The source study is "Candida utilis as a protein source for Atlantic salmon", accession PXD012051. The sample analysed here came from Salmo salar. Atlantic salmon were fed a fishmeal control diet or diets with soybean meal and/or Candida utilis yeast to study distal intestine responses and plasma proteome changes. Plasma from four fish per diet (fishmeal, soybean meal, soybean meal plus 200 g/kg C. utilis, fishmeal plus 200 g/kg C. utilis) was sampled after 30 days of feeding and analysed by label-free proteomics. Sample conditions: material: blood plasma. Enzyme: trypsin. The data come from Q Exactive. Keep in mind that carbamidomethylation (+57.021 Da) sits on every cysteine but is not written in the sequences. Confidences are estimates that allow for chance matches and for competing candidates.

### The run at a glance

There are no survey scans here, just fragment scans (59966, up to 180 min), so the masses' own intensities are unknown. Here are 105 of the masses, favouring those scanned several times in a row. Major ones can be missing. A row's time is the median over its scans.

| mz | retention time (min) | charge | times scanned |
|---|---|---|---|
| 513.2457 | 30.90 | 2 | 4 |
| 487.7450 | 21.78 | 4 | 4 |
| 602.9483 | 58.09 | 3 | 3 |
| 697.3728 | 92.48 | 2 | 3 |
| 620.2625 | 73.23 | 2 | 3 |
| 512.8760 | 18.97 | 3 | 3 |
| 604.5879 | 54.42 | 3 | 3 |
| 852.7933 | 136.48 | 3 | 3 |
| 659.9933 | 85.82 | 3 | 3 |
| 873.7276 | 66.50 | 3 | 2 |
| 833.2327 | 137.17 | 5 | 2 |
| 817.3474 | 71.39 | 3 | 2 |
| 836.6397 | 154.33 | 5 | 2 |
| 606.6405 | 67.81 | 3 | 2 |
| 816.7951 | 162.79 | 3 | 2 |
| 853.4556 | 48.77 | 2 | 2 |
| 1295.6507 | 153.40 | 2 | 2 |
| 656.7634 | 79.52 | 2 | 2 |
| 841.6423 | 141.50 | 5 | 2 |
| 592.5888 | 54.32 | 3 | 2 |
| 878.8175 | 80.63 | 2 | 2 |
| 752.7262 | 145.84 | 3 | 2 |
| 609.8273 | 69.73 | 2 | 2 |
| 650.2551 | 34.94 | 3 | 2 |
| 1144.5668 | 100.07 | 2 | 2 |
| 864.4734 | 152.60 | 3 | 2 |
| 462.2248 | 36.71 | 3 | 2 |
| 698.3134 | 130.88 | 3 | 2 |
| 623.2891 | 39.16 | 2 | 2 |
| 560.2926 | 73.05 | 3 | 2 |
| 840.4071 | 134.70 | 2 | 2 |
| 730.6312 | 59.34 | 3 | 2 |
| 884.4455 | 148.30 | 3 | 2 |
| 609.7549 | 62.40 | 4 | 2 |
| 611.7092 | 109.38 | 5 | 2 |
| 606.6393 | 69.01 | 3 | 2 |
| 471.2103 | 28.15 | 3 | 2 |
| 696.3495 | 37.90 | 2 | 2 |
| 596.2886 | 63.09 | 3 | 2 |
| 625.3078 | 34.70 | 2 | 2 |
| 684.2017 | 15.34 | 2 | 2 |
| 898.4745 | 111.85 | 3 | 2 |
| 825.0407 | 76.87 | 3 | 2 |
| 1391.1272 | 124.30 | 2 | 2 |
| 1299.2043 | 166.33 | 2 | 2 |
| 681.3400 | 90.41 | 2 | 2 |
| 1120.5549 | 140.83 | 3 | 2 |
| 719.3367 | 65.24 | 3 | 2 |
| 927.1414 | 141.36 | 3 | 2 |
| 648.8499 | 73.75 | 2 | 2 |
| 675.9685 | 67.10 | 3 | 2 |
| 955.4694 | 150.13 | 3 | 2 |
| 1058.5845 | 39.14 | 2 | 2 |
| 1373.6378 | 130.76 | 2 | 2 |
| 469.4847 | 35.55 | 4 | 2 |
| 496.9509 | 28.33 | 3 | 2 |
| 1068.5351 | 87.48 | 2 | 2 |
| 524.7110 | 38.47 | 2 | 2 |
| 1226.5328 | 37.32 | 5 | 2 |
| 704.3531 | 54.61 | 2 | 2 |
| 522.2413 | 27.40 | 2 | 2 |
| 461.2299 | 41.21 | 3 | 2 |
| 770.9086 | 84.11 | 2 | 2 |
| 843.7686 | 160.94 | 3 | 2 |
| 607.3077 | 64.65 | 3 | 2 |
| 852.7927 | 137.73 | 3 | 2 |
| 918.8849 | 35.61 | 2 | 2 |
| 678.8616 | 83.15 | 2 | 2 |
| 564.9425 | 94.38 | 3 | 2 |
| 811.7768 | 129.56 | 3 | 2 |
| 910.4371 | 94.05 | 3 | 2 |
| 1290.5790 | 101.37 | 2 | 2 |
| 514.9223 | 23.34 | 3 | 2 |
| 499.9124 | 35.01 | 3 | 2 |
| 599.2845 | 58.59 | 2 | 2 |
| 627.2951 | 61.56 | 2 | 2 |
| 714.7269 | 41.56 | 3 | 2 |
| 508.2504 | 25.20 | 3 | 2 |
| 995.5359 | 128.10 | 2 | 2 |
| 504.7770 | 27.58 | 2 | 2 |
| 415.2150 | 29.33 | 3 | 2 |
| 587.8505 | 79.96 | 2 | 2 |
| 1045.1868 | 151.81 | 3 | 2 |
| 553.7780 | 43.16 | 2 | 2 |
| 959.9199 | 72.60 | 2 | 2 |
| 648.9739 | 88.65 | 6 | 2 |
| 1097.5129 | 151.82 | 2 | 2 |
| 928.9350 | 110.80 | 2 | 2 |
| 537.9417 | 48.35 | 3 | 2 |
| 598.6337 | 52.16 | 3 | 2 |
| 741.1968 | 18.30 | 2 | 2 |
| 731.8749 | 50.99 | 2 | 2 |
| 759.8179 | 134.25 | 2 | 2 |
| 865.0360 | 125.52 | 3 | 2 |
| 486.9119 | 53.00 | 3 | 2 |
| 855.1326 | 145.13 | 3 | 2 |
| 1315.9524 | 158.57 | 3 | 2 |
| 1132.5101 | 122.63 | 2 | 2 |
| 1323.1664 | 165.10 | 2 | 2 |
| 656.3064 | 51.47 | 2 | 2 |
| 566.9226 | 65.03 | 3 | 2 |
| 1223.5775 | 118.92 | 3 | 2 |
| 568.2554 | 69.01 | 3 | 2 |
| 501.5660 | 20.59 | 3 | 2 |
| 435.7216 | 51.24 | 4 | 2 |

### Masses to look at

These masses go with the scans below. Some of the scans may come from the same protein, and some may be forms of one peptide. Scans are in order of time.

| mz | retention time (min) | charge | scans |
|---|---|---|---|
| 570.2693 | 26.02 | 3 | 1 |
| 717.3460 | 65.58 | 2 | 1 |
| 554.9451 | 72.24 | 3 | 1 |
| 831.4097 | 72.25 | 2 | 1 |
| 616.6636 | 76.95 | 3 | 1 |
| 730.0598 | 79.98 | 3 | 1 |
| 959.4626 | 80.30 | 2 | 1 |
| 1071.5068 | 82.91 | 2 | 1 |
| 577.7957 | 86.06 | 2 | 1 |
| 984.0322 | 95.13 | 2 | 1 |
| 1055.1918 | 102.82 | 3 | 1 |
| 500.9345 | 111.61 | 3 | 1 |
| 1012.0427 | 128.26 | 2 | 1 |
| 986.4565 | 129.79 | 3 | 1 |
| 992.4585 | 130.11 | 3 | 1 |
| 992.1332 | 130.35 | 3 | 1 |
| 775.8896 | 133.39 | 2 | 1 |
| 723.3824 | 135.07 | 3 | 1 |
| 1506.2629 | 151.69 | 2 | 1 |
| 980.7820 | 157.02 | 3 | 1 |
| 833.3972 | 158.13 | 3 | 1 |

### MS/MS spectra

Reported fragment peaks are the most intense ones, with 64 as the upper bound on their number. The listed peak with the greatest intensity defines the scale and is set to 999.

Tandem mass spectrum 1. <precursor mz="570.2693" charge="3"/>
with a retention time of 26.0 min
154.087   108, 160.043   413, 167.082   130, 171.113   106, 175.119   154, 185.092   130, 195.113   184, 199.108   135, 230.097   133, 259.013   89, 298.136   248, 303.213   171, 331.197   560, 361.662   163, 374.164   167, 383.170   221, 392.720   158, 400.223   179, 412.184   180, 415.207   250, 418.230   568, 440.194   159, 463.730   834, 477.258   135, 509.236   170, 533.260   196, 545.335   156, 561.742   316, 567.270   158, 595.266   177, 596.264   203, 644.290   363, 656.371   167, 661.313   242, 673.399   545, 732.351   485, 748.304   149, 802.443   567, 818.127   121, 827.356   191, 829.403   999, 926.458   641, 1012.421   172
Best match: CPSLHTSPPAQDSPSK - 99%
Protein: Dorsalin-1 (LOC106568506, A0A1S3LUZ4)
Peak assignments:
- 331.197: y3 +PSK
- 418.230: y4 +S
- 533.260: y5 +D
- 661.313: y6 +Q
- 732.351: y7 +A
- 829.403: y8 +P
- 415.207: y8++
- 926.458: y9 +P
- 463.730: y9++
- 595.266: b5
- 298.136: b5++
- 400.223: y4-H2O
- 644.290: y6-NH3
- 440.194: b4-H2O
- 383.170: b7-H2O++
- 230.097: a2
- 567.270: a5
- 167.082: internal PS-H2O
- 185.092: internal PS
- 195.113: internal PP
- 412.184: internal PAQD
- 509.236: internal PPAQD
- 596.264: internal PPAQDS

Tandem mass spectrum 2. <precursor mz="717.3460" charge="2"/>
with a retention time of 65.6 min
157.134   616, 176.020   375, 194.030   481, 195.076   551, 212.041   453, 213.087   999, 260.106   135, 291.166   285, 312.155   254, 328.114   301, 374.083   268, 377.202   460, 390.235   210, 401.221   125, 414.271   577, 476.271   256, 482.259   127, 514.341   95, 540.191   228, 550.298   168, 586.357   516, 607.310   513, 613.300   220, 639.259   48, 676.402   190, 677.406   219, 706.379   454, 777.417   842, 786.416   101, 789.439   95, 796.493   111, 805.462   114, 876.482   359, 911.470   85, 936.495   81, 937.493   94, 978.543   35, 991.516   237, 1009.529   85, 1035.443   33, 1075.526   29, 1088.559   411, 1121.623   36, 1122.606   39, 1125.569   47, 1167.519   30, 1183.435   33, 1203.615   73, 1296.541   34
Best match: ETDPDVAVMVTEK - 99%
Protein: Mannan-binding lectin serine protease 2 (LOC106597909, A0A1S3QWE3)
Peak assignments:
- 377.202: y3 +TEK
- 476.271: y4 +V
- 607.310: y5 +M
- 706.379: y6 +V
- 777.417: y7 +A
- 876.482: y8 +V
- 991.516: y9 +D
- 1088.559: y10 +P
- 213.087: b2-H2O
- 328.114: b3-H2O
- 540.191: b5-H2O
- 639.259: b6-H2O
- 312.155: internal PDV
- 401.221: internal VAVM
- 482.259: internal PDVAV
- 613.300: internal PDVAVM

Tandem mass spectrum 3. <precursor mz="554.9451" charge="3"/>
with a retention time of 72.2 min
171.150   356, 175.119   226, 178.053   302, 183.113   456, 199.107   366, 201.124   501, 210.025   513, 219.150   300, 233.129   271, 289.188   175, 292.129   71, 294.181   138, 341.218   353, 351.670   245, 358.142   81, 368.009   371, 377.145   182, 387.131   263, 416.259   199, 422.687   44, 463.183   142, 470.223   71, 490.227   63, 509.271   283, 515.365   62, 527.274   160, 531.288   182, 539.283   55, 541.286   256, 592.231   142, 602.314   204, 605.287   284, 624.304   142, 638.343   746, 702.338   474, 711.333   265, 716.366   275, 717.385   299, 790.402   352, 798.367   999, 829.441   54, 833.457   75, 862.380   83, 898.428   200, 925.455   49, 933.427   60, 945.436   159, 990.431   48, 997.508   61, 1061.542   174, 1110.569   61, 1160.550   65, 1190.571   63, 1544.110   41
Best match: LQPYSDELNADLQR picked at isotope +1 - 90%
Protein: a variant or close relative of Apolipoprotein A-IV (APOA4, B5XCQ3)
Peak assignments:
- 175.119: y1 +R
- 416.259: y3 +LQ
- 531.288: y4 +D
- 602.314: y5 +A
- 716.366: y6 +N
- 829.441: y7 +L
- 1160.550: y10 +SDE

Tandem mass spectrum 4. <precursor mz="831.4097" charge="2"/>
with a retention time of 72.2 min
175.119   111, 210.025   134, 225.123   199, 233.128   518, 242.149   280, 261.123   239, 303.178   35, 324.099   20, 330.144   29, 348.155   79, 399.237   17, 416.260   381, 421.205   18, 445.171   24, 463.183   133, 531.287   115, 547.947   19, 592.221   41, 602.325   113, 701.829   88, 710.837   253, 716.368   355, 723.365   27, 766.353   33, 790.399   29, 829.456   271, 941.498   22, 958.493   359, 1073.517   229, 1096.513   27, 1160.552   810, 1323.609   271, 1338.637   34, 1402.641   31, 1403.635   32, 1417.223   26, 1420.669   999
Best match: LQPYSDELNADLQR - 99%
Protein: a variant or close relative of Apolipoprotein A-IV (APOA4, B5XCQ3)
Peak assignments:
- 175.119: y1 +R
- 303.178: y2 +Q
- 416.260: y3 +L
- 531.287: y4 +D
- 602.325: y5 +A
- 716.368: y6 +N
- 829.456: y7 +L
- 958.493: y8 +E
- 1073.517: y9 +D
- 1160.552: y10 +S
- 1323.609: y11 +Y
- 1420.669: y12 +P
- 710.837: y12++
- 242.149: b2 +LQ
- 399.237: y3-NH3
- 1403.635: y12-NH3
- 701.829: y12-H2O++
- 766.353: y13-NH3++
- 225.123: b2-NH3
- 233.128: internal PY-CO
- 261.123: internal PY
- 330.144: internal PYS-H2O
- 348.155: internal PYS
- 463.183: internal PYSD
- 592.221: internal PYSDE

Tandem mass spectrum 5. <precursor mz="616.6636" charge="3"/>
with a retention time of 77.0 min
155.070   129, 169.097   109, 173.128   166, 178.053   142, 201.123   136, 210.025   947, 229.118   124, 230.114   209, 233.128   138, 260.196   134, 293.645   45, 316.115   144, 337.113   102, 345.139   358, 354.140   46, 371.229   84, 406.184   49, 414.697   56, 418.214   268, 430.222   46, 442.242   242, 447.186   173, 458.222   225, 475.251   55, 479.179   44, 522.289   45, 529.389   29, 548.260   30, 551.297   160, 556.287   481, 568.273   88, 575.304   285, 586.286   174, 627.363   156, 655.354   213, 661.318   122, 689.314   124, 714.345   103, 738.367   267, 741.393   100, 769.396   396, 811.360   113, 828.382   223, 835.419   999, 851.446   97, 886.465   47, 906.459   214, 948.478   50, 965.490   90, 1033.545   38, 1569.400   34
Best match: RGLDNVNINTEVEFVK picked at isotope +1 - 90%
Peak assignments:
- 522.289: y4
- 851.446: y7 +TEV
- 965.490: y8 +N
- 442.242: b4
- 556.287: b5 +N
- 655.354: b6 +V
- 769.396: b7 +N
- 948.478: y8-NH3

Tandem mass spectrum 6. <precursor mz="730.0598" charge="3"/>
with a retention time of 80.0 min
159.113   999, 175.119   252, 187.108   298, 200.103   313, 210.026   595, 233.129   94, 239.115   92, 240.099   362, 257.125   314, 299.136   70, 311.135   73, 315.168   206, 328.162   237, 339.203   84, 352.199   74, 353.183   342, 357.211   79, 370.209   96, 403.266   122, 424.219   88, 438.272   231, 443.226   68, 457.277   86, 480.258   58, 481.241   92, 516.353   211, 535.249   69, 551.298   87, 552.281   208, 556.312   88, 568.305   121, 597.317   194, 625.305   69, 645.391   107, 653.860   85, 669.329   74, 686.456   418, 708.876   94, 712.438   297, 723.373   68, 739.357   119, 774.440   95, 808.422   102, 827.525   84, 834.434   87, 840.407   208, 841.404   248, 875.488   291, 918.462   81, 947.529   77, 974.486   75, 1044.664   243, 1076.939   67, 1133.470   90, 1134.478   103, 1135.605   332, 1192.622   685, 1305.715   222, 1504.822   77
Best match: SVQQLQAQLGPYTEELKQK - 99%
Protein: Apolipoprotein A-IV (APOA4, B5XCQ3)
Peak assignments:
- 403.266: y3 +KQK
- 516.353: y4 +L
- 645.391: y5 +E
- 774.440: y6 +E
- 875.488: y7 +T
- 1135.605: y9 +PY
- 568.305: y9++
- 1192.622: y10 +G
- 1305.715: y11 +L
- 1504.822: y13 +AQ
- 187.108: b2 +SV
- 315.168: b3 +Q
- 443.226: b4 +Q
- 556.312: b5 +L
- 708.876: y12-NH3++
- 808.422: y14-NH3++
- 159.113: a2
- 328.162: internal QAQ
- 370.209: internal QQL

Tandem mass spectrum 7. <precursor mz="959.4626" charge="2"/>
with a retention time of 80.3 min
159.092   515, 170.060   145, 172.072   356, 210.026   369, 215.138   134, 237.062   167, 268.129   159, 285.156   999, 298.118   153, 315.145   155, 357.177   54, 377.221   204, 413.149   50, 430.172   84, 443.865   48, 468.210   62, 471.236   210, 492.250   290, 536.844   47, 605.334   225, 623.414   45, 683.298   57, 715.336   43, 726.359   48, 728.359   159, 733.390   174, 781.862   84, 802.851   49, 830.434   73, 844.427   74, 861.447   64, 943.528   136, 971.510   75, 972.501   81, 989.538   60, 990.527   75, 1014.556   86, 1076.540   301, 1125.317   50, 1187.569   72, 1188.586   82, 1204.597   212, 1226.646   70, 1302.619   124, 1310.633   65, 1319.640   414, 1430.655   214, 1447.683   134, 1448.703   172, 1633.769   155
Best match: NGLWQDQSQQQLDMVK - 99%
Protein: Apolipoprotein A-IV (APOA4, B5XCQ3)
Peak assignments:
- 377.221: y3 +MVK
- 492.250: y4 +D
- 605.334: y5 +L
- 733.390: y6 +Q
- 861.447: y7 +Q
- 1076.540: y9 +SQ
- 1204.597: y10 +Q
- 1447.683: y12 +QD
- 1633.769: y13 +W
- 172.072: b2 +NG
- 285.156: b3 +L
- 471.236: b4 +W
- 844.427: y7-NH3
- 1187.569: y10-NH3
- 1430.655: y12-NH3
- 715.336: y12-H2O++
- 268.129: b3-NH3
- 315.145: internal WQ
- 357.177: internal QLD
- 430.172: internal WQD
- 159.092: imm. W

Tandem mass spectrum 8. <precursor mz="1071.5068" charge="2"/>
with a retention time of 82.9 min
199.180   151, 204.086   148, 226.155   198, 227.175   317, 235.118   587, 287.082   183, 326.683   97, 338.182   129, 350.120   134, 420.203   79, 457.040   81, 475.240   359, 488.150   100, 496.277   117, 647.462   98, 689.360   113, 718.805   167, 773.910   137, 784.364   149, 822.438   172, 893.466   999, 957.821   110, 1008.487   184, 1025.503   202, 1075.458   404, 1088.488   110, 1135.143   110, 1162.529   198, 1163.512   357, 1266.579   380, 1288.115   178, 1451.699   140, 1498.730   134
Best match: ILFNSDGQGSNN[Deamidated]GFTIHYR picked at isotope +1 - 80%; or other - 20%
Protein: Mannan-binding lectin serine protease 2 (LOC106597909, A0A1S3QWE3), if the peptide is right
Peak assignments:
- 338.182: y2 +YR
- 475.240: y3 +H
- 689.360: y5 +TI
- 893.466: y7 +GF
- 1008.487: y8 +N[Deamidated]
- 1266.579: y11 +GSN
- 227.175: b2 +IL
- 199.180: a2

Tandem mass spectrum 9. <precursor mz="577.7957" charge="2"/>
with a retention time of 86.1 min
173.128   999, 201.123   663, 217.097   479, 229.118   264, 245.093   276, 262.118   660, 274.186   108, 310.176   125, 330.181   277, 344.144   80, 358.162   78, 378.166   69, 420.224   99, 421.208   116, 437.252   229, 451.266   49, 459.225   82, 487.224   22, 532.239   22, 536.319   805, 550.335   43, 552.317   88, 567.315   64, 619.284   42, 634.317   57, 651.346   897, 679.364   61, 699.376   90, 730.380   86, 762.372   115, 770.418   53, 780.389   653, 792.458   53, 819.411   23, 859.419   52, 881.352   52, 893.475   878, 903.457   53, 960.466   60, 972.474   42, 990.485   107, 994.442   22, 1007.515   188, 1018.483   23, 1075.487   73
Best match: FNLEDVYVR - 99%
Protein: protein-glutamine gamma-glutamyltransferase (F13A, C0H9Z9)
Peak assignments:
- 274.186: y2 +VR
- 437.252: y3 +Y
- 536.319: y4 +V
- 651.346: y5 +D
- 780.389: y6 +E
- 893.475: y7 +L
- 1007.515: y8 +N
- 262.118: b2 +FN
- 420.224: y3-NH3
- 634.317: y5-NH3
- 762.372: y6-H2O
- 990.485: y8-NH3
- 245.093: b2-NH3
- 487.224: b4-NH3
- 344.144: internal EDV
- 358.162: internal LED
- 378.166: internal DVY

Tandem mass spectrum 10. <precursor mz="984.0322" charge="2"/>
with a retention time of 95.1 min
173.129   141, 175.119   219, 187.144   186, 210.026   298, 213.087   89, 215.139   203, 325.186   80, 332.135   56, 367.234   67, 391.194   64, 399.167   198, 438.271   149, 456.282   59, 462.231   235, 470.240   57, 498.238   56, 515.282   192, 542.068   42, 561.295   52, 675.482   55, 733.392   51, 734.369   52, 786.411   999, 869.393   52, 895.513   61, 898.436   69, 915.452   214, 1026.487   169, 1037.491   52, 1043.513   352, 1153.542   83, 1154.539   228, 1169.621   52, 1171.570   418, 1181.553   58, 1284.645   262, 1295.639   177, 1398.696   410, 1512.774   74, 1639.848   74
Best match: TLLGALNLQQEPQVATDR - 99%
Protein: Dorsalin-1 (LOC106568506, A0A1S3LUZ4)
Peak assignments:
- 175.119: y1 +R
- 391.194: y3 +TD
- 462.231: y4 +A
- 561.295: y5 +V
- 786.411: y7 +PQ
- 915.452: y8 +E
- 1043.513: y9 +Q
- 1171.570: y10 +Q
- 1284.645: y11 +L
- 1398.696: y12 +N
- 1639.848: y15 +GAL
- 215.139: b2 +TL
- 456.282: b5 +LGA
- 1026.487: y9-NH3
- 1154.539: y10-NH3
- 367.234: b4-H2O
- 438.271: b5-H2O
- 187.144: a2
- 325.186: internal PQV

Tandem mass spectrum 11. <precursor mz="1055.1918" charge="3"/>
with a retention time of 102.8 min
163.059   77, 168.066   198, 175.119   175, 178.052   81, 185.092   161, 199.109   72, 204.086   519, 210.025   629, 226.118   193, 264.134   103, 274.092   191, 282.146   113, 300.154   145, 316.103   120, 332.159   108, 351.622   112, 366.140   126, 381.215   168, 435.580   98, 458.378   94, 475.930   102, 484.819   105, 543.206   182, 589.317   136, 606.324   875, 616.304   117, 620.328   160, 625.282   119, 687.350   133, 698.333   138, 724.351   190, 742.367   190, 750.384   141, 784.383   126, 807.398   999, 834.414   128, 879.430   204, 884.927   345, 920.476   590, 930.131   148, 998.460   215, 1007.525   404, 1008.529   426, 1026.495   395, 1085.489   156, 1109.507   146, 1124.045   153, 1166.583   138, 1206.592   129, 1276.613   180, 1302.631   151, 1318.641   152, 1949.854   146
Best match: VTFDRPYKPSDDQFAVEFVIGGSPQFSK picked at isotope +2 - 90%
Protein: protein-glutamine gamma-glutamyltransferase (F13A, C0H9Z9)
Peak assignments:
- 381.215: y3 +FSK
- 606.324: y5 +PQ
- 750.384: y7 +GS
- 807.398: y8 +G
- 920.476: y9 +I
- 879.430: b7
- 1007.525: b8 +K
- 998.460: b17++
- 1206.592: b21++
- 1318.641: b24-NH3++
- 300.154: internal AVE
- 543.206: internal PSDDQ
- 1008.529: b8 isotope

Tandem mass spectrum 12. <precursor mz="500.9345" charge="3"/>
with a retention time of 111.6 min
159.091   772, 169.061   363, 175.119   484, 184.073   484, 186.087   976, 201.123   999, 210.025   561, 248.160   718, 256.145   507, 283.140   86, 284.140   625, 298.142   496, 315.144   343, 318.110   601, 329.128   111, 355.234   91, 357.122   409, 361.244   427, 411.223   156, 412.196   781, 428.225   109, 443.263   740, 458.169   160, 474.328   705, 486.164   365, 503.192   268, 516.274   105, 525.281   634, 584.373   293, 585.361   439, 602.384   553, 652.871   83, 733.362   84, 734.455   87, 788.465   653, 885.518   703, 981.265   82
Best match: ANMGEIPWQLLTK - 99%
Protein: Mannan-binding lectin serine protease 2 (LOC106597909, A0A1S3QWE3)
Peak assignments:
- 248.160: y2 +TK
- 361.244: y3 +L
- 474.328: y4 +L
- 602.384: y5 +Q
- 788.465: y6 +W
- 885.518: y7 +P
- 443.263: y7++
- 186.087: b2 +AN
- 503.192: b5 +MGE
- 584.373: y5-H2O
- 585.361: y5-NH3
- 169.061: b2-NH3
- 357.122: b4-NH3
- 486.164: b5-NH3
- 256.145: internal PW-CO
- 284.140: internal PW
- 315.144: internal WQ
- 318.110: internal MGE
- 355.234: internal QLL
- 412.196: internal PWQ
- 525.281: internal IPWQ
- 159.091: imm. W

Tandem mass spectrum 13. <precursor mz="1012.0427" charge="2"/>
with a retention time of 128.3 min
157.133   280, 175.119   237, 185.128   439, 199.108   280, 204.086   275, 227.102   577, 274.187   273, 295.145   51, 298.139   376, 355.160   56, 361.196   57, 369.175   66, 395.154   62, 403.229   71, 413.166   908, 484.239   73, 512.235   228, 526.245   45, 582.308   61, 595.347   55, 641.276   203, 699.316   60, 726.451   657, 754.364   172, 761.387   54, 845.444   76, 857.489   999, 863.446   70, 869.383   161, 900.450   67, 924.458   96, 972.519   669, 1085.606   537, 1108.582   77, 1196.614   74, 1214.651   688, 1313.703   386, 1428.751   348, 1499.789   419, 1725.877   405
Best match: AILPEADVELDMPLIEVR - 99%
Protein: protein-glutamine gamma-glutamyltransferase (F13A, C0H9Z9)
Peak assignments:
- 175.119: y1 +R
- 274.187: y2 +V
- 403.229: y3 +E
- 726.451: y6 +PLI
- 857.489: y7 +M
- 972.519: y8 +D
- 1085.606: y9 +L
- 1214.651: y10 +E
- 1313.703: y11 +V
- 1428.751: y12 +D
- 1499.789: y13 +A
- 1725.877: y15 +PE
- 863.446: y15++
- 185.128: b2 +AI
- 595.347: b6
- 157.133: a2
- 199.108: internal PE-CO
- 227.102: internal PE
- 298.139: internal PEA
- 413.166: internal PEAD
- 512.235: internal PEADV
- 641.276: internal PEADVE

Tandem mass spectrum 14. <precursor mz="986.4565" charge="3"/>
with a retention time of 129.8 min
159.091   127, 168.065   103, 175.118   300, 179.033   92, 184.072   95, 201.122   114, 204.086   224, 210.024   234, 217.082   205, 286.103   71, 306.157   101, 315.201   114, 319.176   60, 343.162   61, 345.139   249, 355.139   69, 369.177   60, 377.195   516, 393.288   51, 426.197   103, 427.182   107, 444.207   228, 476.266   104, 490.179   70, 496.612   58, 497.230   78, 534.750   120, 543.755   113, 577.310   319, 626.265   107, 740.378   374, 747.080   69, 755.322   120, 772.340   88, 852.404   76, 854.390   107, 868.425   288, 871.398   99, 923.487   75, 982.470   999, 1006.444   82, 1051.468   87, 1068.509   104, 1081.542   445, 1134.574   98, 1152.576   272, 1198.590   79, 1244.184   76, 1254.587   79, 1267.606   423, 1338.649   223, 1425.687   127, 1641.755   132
Best match: QSEVAQEVNTMVSESADAVNQYTVAMR - 99%
Protein: Apolipoprotein A-IV (APOA4, B5XCQ3)
Peak assignments:
- 175.118: y1 +R
- 306.157: y2 +M
- 377.195: y3 +A
- 476.266: y4 +V
- 577.310: y5 +T
- 740.378: y6 +Y
- 868.425: y7 +Q
- 982.470: y8 +N
- 1081.542: y9 +V
- 1152.576: y10 +A
- 1267.606: y11 +D
- 1338.649: y12 +A
- 1425.687: y13 +S
- 1641.755: y15 +SE
- 345.139: b3 +QSE
- 444.207: b4 +V
- 772.340: b7 +AQE
- 1134.574: y10-H2O
- 426.197: b4-H2O
- 427.182: b4-NH3
- 497.230: b5-H2O
- 755.322: b7-NH3
- 854.390: b8-NH3
- 1068.509: b10-H2O
- 201.122: internal TV
- 217.082: internal SE
- 343.162: internal EVN

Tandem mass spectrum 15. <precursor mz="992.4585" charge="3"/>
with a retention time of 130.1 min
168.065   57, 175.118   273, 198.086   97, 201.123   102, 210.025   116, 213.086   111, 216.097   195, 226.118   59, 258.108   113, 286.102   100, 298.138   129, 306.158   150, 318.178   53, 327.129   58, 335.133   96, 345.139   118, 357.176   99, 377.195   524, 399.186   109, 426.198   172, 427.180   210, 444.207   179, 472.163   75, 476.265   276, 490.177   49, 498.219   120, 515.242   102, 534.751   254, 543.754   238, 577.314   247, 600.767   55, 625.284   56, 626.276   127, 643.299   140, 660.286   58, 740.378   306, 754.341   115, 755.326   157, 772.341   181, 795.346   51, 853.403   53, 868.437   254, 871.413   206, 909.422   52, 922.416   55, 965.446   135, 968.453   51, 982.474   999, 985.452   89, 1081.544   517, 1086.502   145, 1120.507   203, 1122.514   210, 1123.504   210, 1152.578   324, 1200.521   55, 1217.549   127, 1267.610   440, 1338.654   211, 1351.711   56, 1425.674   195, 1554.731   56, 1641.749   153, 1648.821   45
Best match: QSEVAQEVNTM[Oxidation]VSESADAVNQYTVAMR picked at isotope +2 - 99%
Protein: Apolipoprotein A-IV (APOA4, B5XCQ3)
Peak assignments:
- 175.118: y1 +R
- 306.158: y2 +M
- 377.195: y3 +A
- 476.265: y4 +V
- 577.314: y5 +T
- 740.378: y6 +Y
- 868.437: y7 +Q
- 982.474: y8 +N
- 1081.544: y9 +V
- 1152.578: y10 +A
- 1267.610: y11 +D
- 1338.654: y12 +A
- 1425.674: y13 +S
- 1554.731: y14 +E
- 1641.749: y15 +S
- 216.097: b2 +QS
- 345.139: b3 +E
- 444.207: b4 +V
- 515.242: b5 +A
- 643.299: b6 +Q
- 772.341: b7 +E
- 871.413: b8 +V
- 985.452: b9 +N
- 1086.502: b10 +T
- 965.446: y8-NH3
- 198.086: b2-H2O
- 327.129: b3-H2O
- 426.198: b4-H2O
- 427.180: b4-NH3
- 498.219: b5-NH3
- 626.276: b6-NH3
- 754.341: b7-H2O
- 755.326: b7-NH3
- 853.403: b8-H2O
- 201.123: internal TV
- 258.108: internal QE
- 357.176: internal QEV

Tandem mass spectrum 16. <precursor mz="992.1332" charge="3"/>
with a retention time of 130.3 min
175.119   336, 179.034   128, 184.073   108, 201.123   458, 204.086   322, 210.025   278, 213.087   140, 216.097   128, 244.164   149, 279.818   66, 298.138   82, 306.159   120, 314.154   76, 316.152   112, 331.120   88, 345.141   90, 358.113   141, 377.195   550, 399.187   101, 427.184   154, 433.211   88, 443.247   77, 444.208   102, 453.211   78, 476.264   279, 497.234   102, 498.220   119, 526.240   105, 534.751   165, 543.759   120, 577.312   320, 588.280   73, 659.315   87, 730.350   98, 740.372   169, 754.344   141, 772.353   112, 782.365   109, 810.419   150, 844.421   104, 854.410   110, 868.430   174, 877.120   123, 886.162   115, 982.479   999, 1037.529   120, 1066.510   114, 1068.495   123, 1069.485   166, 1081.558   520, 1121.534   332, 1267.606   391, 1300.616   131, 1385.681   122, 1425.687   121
Best match: QSEVAQEVNTM[Oxidation]VSESADAVNQYTVAMR picked at isotope +1 - 90%
Protein: Apolipoprotein A-IV (APOA4, B5XCQ3)
Peak assignments:
- 175.119: y1 +R
- 306.159: y2 +M
- 377.195: y3 +A
- 476.264: y4 +V
- 577.312: y5 +T
- 740.372: y6 +Y
- 868.430: y7 +Q
- 982.479: y8 +N
- 1267.606: y11 +DAV
- 1425.687: y13 +SA
- 216.097: b2 +QS
- 345.141: b3 +E
- 444.208: b4 +V
- 772.353: b7 +AQE
- 427.184: b4-NH3
- 497.234: b5-H2O
- 498.220: b5-NH3
- 754.344: b7-H2O
- 1068.495: b10-H2O
- 1069.485: b10-NH3
- 201.123: internal TV
- 298.138: internal SEV-H2O
- 316.152: internal SEV

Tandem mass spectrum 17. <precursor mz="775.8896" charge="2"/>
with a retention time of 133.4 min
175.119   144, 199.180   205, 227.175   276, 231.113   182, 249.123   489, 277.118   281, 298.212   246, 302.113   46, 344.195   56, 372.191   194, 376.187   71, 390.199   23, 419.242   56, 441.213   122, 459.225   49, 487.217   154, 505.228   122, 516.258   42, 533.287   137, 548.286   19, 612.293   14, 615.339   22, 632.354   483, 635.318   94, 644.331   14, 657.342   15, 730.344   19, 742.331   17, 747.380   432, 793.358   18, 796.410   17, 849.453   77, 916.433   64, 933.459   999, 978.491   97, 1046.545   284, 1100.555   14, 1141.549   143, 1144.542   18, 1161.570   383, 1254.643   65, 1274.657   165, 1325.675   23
Best match: EFLDIWDVNMLR - 99%
Protein: protein-glutamine gamma-glutamyltransferase (F13A, C0H9Z9)
Peak assignments:
- 175.119: y1 +R
- 419.242: y3 +ML
- 533.287: y4 +N
- 632.354: y5 +V
- 747.380: y6 +D
- 933.459: y7 +W
- 1046.545: y8 +I
- 1161.570: y9 +D
- 1274.657: y10 +L
- 277.118: b2 +EF
- 390.199: b3 +L
- 505.228: b4 +D
- 516.258: y4-NH3
- 916.433: y7-NH3
- 1144.542: y9-NH3
- 372.191: b3-H2O
- 487.217: b4-H2O
- 249.123: a2
- 302.113: internal WD
- 376.187: internal FLD

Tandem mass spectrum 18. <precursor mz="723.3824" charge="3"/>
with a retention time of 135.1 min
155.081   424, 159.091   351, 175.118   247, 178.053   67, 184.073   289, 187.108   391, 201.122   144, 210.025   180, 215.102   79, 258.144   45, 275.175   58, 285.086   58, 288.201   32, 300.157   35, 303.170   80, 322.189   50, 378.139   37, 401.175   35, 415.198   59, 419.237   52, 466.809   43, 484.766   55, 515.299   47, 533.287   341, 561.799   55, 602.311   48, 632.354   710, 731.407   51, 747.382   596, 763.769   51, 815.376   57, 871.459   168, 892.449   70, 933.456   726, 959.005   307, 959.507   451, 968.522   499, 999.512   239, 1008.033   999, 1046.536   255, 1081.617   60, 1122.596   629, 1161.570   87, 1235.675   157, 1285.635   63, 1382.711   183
Compared with scan 17, this peptide measures about 617.36 Da heavier. The peaks in common include scan 17's y1, y3, y4, y5, y6, y7, y8 and y9. Shifted by that mass: scan 17's b4 to 1122.596 (b10 here).
Best match: GPPPLREFLDIWDVNMLR - 99%
Protein: protein-glutamine gamma-glutamyltransferase (F13A, C0H9Z9)
Peak assignments:
- 175.118: y1 +R
- 288.201: y2 +L
- 419.237: y3 +M
- 533.287: y4 +N
- 632.354: y5 +V
- 747.382: y6 +D
- 933.456: y7 +W
- 1046.536: y8 +I
- 1161.570: y9 +D
- 959.005: y15++
- 155.081: b2 +GP
- 1122.596: b10
- 561.799: b10++
- 1235.675: b11 +I
- 187.108: internal DV-CO
- 215.102: internal DV
- 415.198: internal DIW
- 159.091: imm. W
- 959.507: y15++ isotope

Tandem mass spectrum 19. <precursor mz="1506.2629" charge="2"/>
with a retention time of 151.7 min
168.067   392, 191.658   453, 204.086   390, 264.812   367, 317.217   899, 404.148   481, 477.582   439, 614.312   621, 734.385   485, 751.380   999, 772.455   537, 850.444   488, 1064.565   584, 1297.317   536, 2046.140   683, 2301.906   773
Best match: WAITAAHVVDGYEESTLTFFGGLIDGIK picked at isotope +1 - 60%; or other - 40%
Protein: Mannan-binding lectin serine protease 2 (LOC106597909, A0A1S3QWE3), if the peptide is right
Peak assignments:
- 317.217: y3 +GIK
- 772.455: y8
- 751.380: b7
- 850.444: b8 +V
- 1064.565: b10 +VD

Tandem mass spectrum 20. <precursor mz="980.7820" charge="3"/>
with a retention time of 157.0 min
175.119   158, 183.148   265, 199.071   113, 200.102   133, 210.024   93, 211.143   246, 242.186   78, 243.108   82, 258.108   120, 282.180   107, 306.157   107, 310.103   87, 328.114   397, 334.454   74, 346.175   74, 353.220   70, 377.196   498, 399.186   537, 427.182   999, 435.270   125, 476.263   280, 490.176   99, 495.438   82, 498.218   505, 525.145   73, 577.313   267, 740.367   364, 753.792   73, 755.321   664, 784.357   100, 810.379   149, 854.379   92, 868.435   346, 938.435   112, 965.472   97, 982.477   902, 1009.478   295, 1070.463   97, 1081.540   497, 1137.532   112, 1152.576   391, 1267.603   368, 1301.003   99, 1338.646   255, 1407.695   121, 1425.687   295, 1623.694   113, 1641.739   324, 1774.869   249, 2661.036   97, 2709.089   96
Against scan 14, this peptide measures about 17.02 Da lighter. Shared peaks include scan 14's y7, y8, y9, y10, y11, y12, y13 and y15. Moved by the same mass: scan 14's b3 to 328.114, b4 to 427.182, b7 to 755.321.
Best match: [Gln->pyro-Glu]-QSEVAQEVNTMVSESADAVNQYTVAMR - 99%
Protein: Apolipoprotein A-IV (APOA4, B5XCQ3)
Peak assignments:
- 175.119: y1 +R
- 306.157: y2 +M
- 377.196: y3 +A
- 476.263: y4 +V
- 577.313: y5 +T
- 740.367: y6 +Y
- 868.435: y7 +Q
- 982.477: y8 +N
- 1081.540: y9 +V
- 1152.576: y10 +A
- 1267.603: y11 +D
- 1338.646: y12 +A
- 1425.687: y13 +S
- 1641.739: y15 +SE
- 199.071: b2 +[Gln->pyro-Glu]-QS
- 328.114: b3 +E
- 427.182: b4 +V
- 498.218: b5 +A
- 755.321: b7 +QE
- 854.379: b8 +V
- 310.103: b3-H2O
- 399.186: a4
- 200.102: internal AQ
- 243.108: internal NQ
- 258.108: internal QE

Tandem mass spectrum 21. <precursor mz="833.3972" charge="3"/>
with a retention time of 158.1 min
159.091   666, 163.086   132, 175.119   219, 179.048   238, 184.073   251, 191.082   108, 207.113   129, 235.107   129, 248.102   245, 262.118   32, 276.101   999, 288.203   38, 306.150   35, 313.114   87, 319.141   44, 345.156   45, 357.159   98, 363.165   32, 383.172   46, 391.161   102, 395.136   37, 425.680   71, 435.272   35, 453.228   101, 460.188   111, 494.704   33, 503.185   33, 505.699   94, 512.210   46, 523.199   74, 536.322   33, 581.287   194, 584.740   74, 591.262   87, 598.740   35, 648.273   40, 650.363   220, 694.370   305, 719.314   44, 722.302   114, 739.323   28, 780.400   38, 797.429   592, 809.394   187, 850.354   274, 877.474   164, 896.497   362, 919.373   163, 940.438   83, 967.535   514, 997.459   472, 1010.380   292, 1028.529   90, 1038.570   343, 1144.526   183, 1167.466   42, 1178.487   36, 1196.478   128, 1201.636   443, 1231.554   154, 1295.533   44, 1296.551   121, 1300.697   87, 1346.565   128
Best match: MPVCYAQCWVYAAVFNTFLR picked at isotope +2 - 99%
Protein: protein-glutamine gamma-glutamyltransferase (F13A, C0H9Z9)
Peak assignments:
- 175.119: y1 +R
- 288.203: y2 +L
- 435.272: y3 +F
- 536.322: y4 +T
- 650.363: y5 +N
- 797.429: y6 +F
- 896.497: y7 +V
- 967.535: y8 +A
- 1038.570: y9 +A
- 1201.636: y10 +Y
- 1300.697: y11 +V
- 722.302: b6
- 850.354: b7 +Q
- 1010.380: b8 +C
- 1196.478: b9 +W
- 1295.533: b10 +V
- 780.400: y6-NH3
- 207.113: internal YA-CO
- 235.107: internal YA
- 262.118: internal FN
- 357.159: internal PVC
- 363.165: internal YAQ
- 395.136: internal CYA
- 523.199: internal CYAQ
- 591.262: internal PVCYA
- 719.314: internal PVCYAQ
- 159.091: imm. W

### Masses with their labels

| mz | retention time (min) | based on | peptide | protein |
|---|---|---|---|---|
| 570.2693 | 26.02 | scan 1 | CPSLHTSPPAQDSPSK | Dorsalin-1 (A0A1S3LUZ4) |
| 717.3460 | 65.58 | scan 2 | ETDPDVAVMVTEK | Mannan-binding lectin serine protease 2 (A0A1S3QWE3) |
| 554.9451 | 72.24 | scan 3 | LQPYSDELNADLQR picked at isotope +1 | a variant or close relative of APOA4 |
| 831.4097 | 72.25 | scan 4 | LQPYSDELNADLQR | a variant or close relative of APOA4 |
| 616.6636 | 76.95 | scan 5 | RGLDNVNINTEVEFVK picked at isotope +1 | - |
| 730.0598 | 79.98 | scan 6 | SVQQLQAQLGPYTEELKQK | APOA4 |
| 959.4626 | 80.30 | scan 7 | NGLWQDQSQQQLDMVK | APOA4 |
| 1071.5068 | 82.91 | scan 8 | ILFNSDGQGSNN[Deamidated]GFTIHYR picked at isotope +1 (uncertain) | Mannan-binding lectin serine protease 2 (A0A1S3QWE3), if the peptide is right |
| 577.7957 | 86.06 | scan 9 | FNLEDVYVR | F13A |
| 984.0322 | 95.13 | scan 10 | TLLGALNLQQEPQVATDR | Dorsalin-1 (A0A1S3LUZ4) |
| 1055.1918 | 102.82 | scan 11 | VTFDRPYKPSDDQFAVEFVIGGSPQFSK picked at isotope +2 | F13A |
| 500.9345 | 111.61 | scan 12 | ANMGEIPWQLLTK | Mannan-binding lectin serine protease 2 (A0A1S3QWE3) |
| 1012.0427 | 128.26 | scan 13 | AILPEADVELDMPLIEVR | F13A |
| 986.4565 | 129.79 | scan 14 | QSEVAQEVNTMVSESADAVNQYTVAMR | APOA4 |
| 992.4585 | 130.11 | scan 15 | QSEVAQEVNTM[Oxidation]VSESADAVNQYTVAMR picked at isotope +2 | APOA4 |
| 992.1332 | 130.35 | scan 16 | QSEVAQEVNTM[Oxidation]VSESADAVNQYTVAMR picked at isotope +1 | APOA4 |
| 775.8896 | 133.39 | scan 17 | EFLDIWDVNMLR | F13A |
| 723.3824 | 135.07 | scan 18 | GPPPLREFLDIWDVNMLR | F13A |
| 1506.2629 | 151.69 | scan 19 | WAITAAHVVDGYEESTLTFFGGLIDGIK picked at isotope +1 (uncertain) | Mannan-binding lectin serine protease 2 (A0A1S3QWE3), if the peptide is right |
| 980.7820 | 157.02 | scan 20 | [Gln->pyro-Glu]-QSEVAQEVNTMVSESADAVNQYTVAMR | APOA4 |
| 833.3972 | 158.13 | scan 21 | MPVCYAQCWVYAAVFNTFLR picked at isotope +2 | F13A |

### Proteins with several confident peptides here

- Scans 1 and 10: 2 peptides of Dorsalin-1 (LOC106568506, A0A1S3LUZ4). These scans cover residues 55-72 and 157-172 of its 217 residues.
- Scans 2 and 12: 2 peptides of Mannan-binding lectin serine protease 2 (LOC106597909, A0A1S3QWE3). These scans cover residues 439-451 and 495-507 of its 696 residues. Scans 8 and 19 may belong here too.
- Scans 3, 4, 6, 7, 14, 15, 16 and 20: 4 peptides of Apolipoprotein A-IV (APOA4, B5XCQ3) or of its close relatives.
- Scans 9, 11, 13, 17, 18 and 21: 6 peptides of protein-glutamine gamma-glutamyltransferase (F13A, C0H9Z9). These scans cover residues 46-63, 95-122, 315-334, 516-533 and 663-671 of its 732 residues.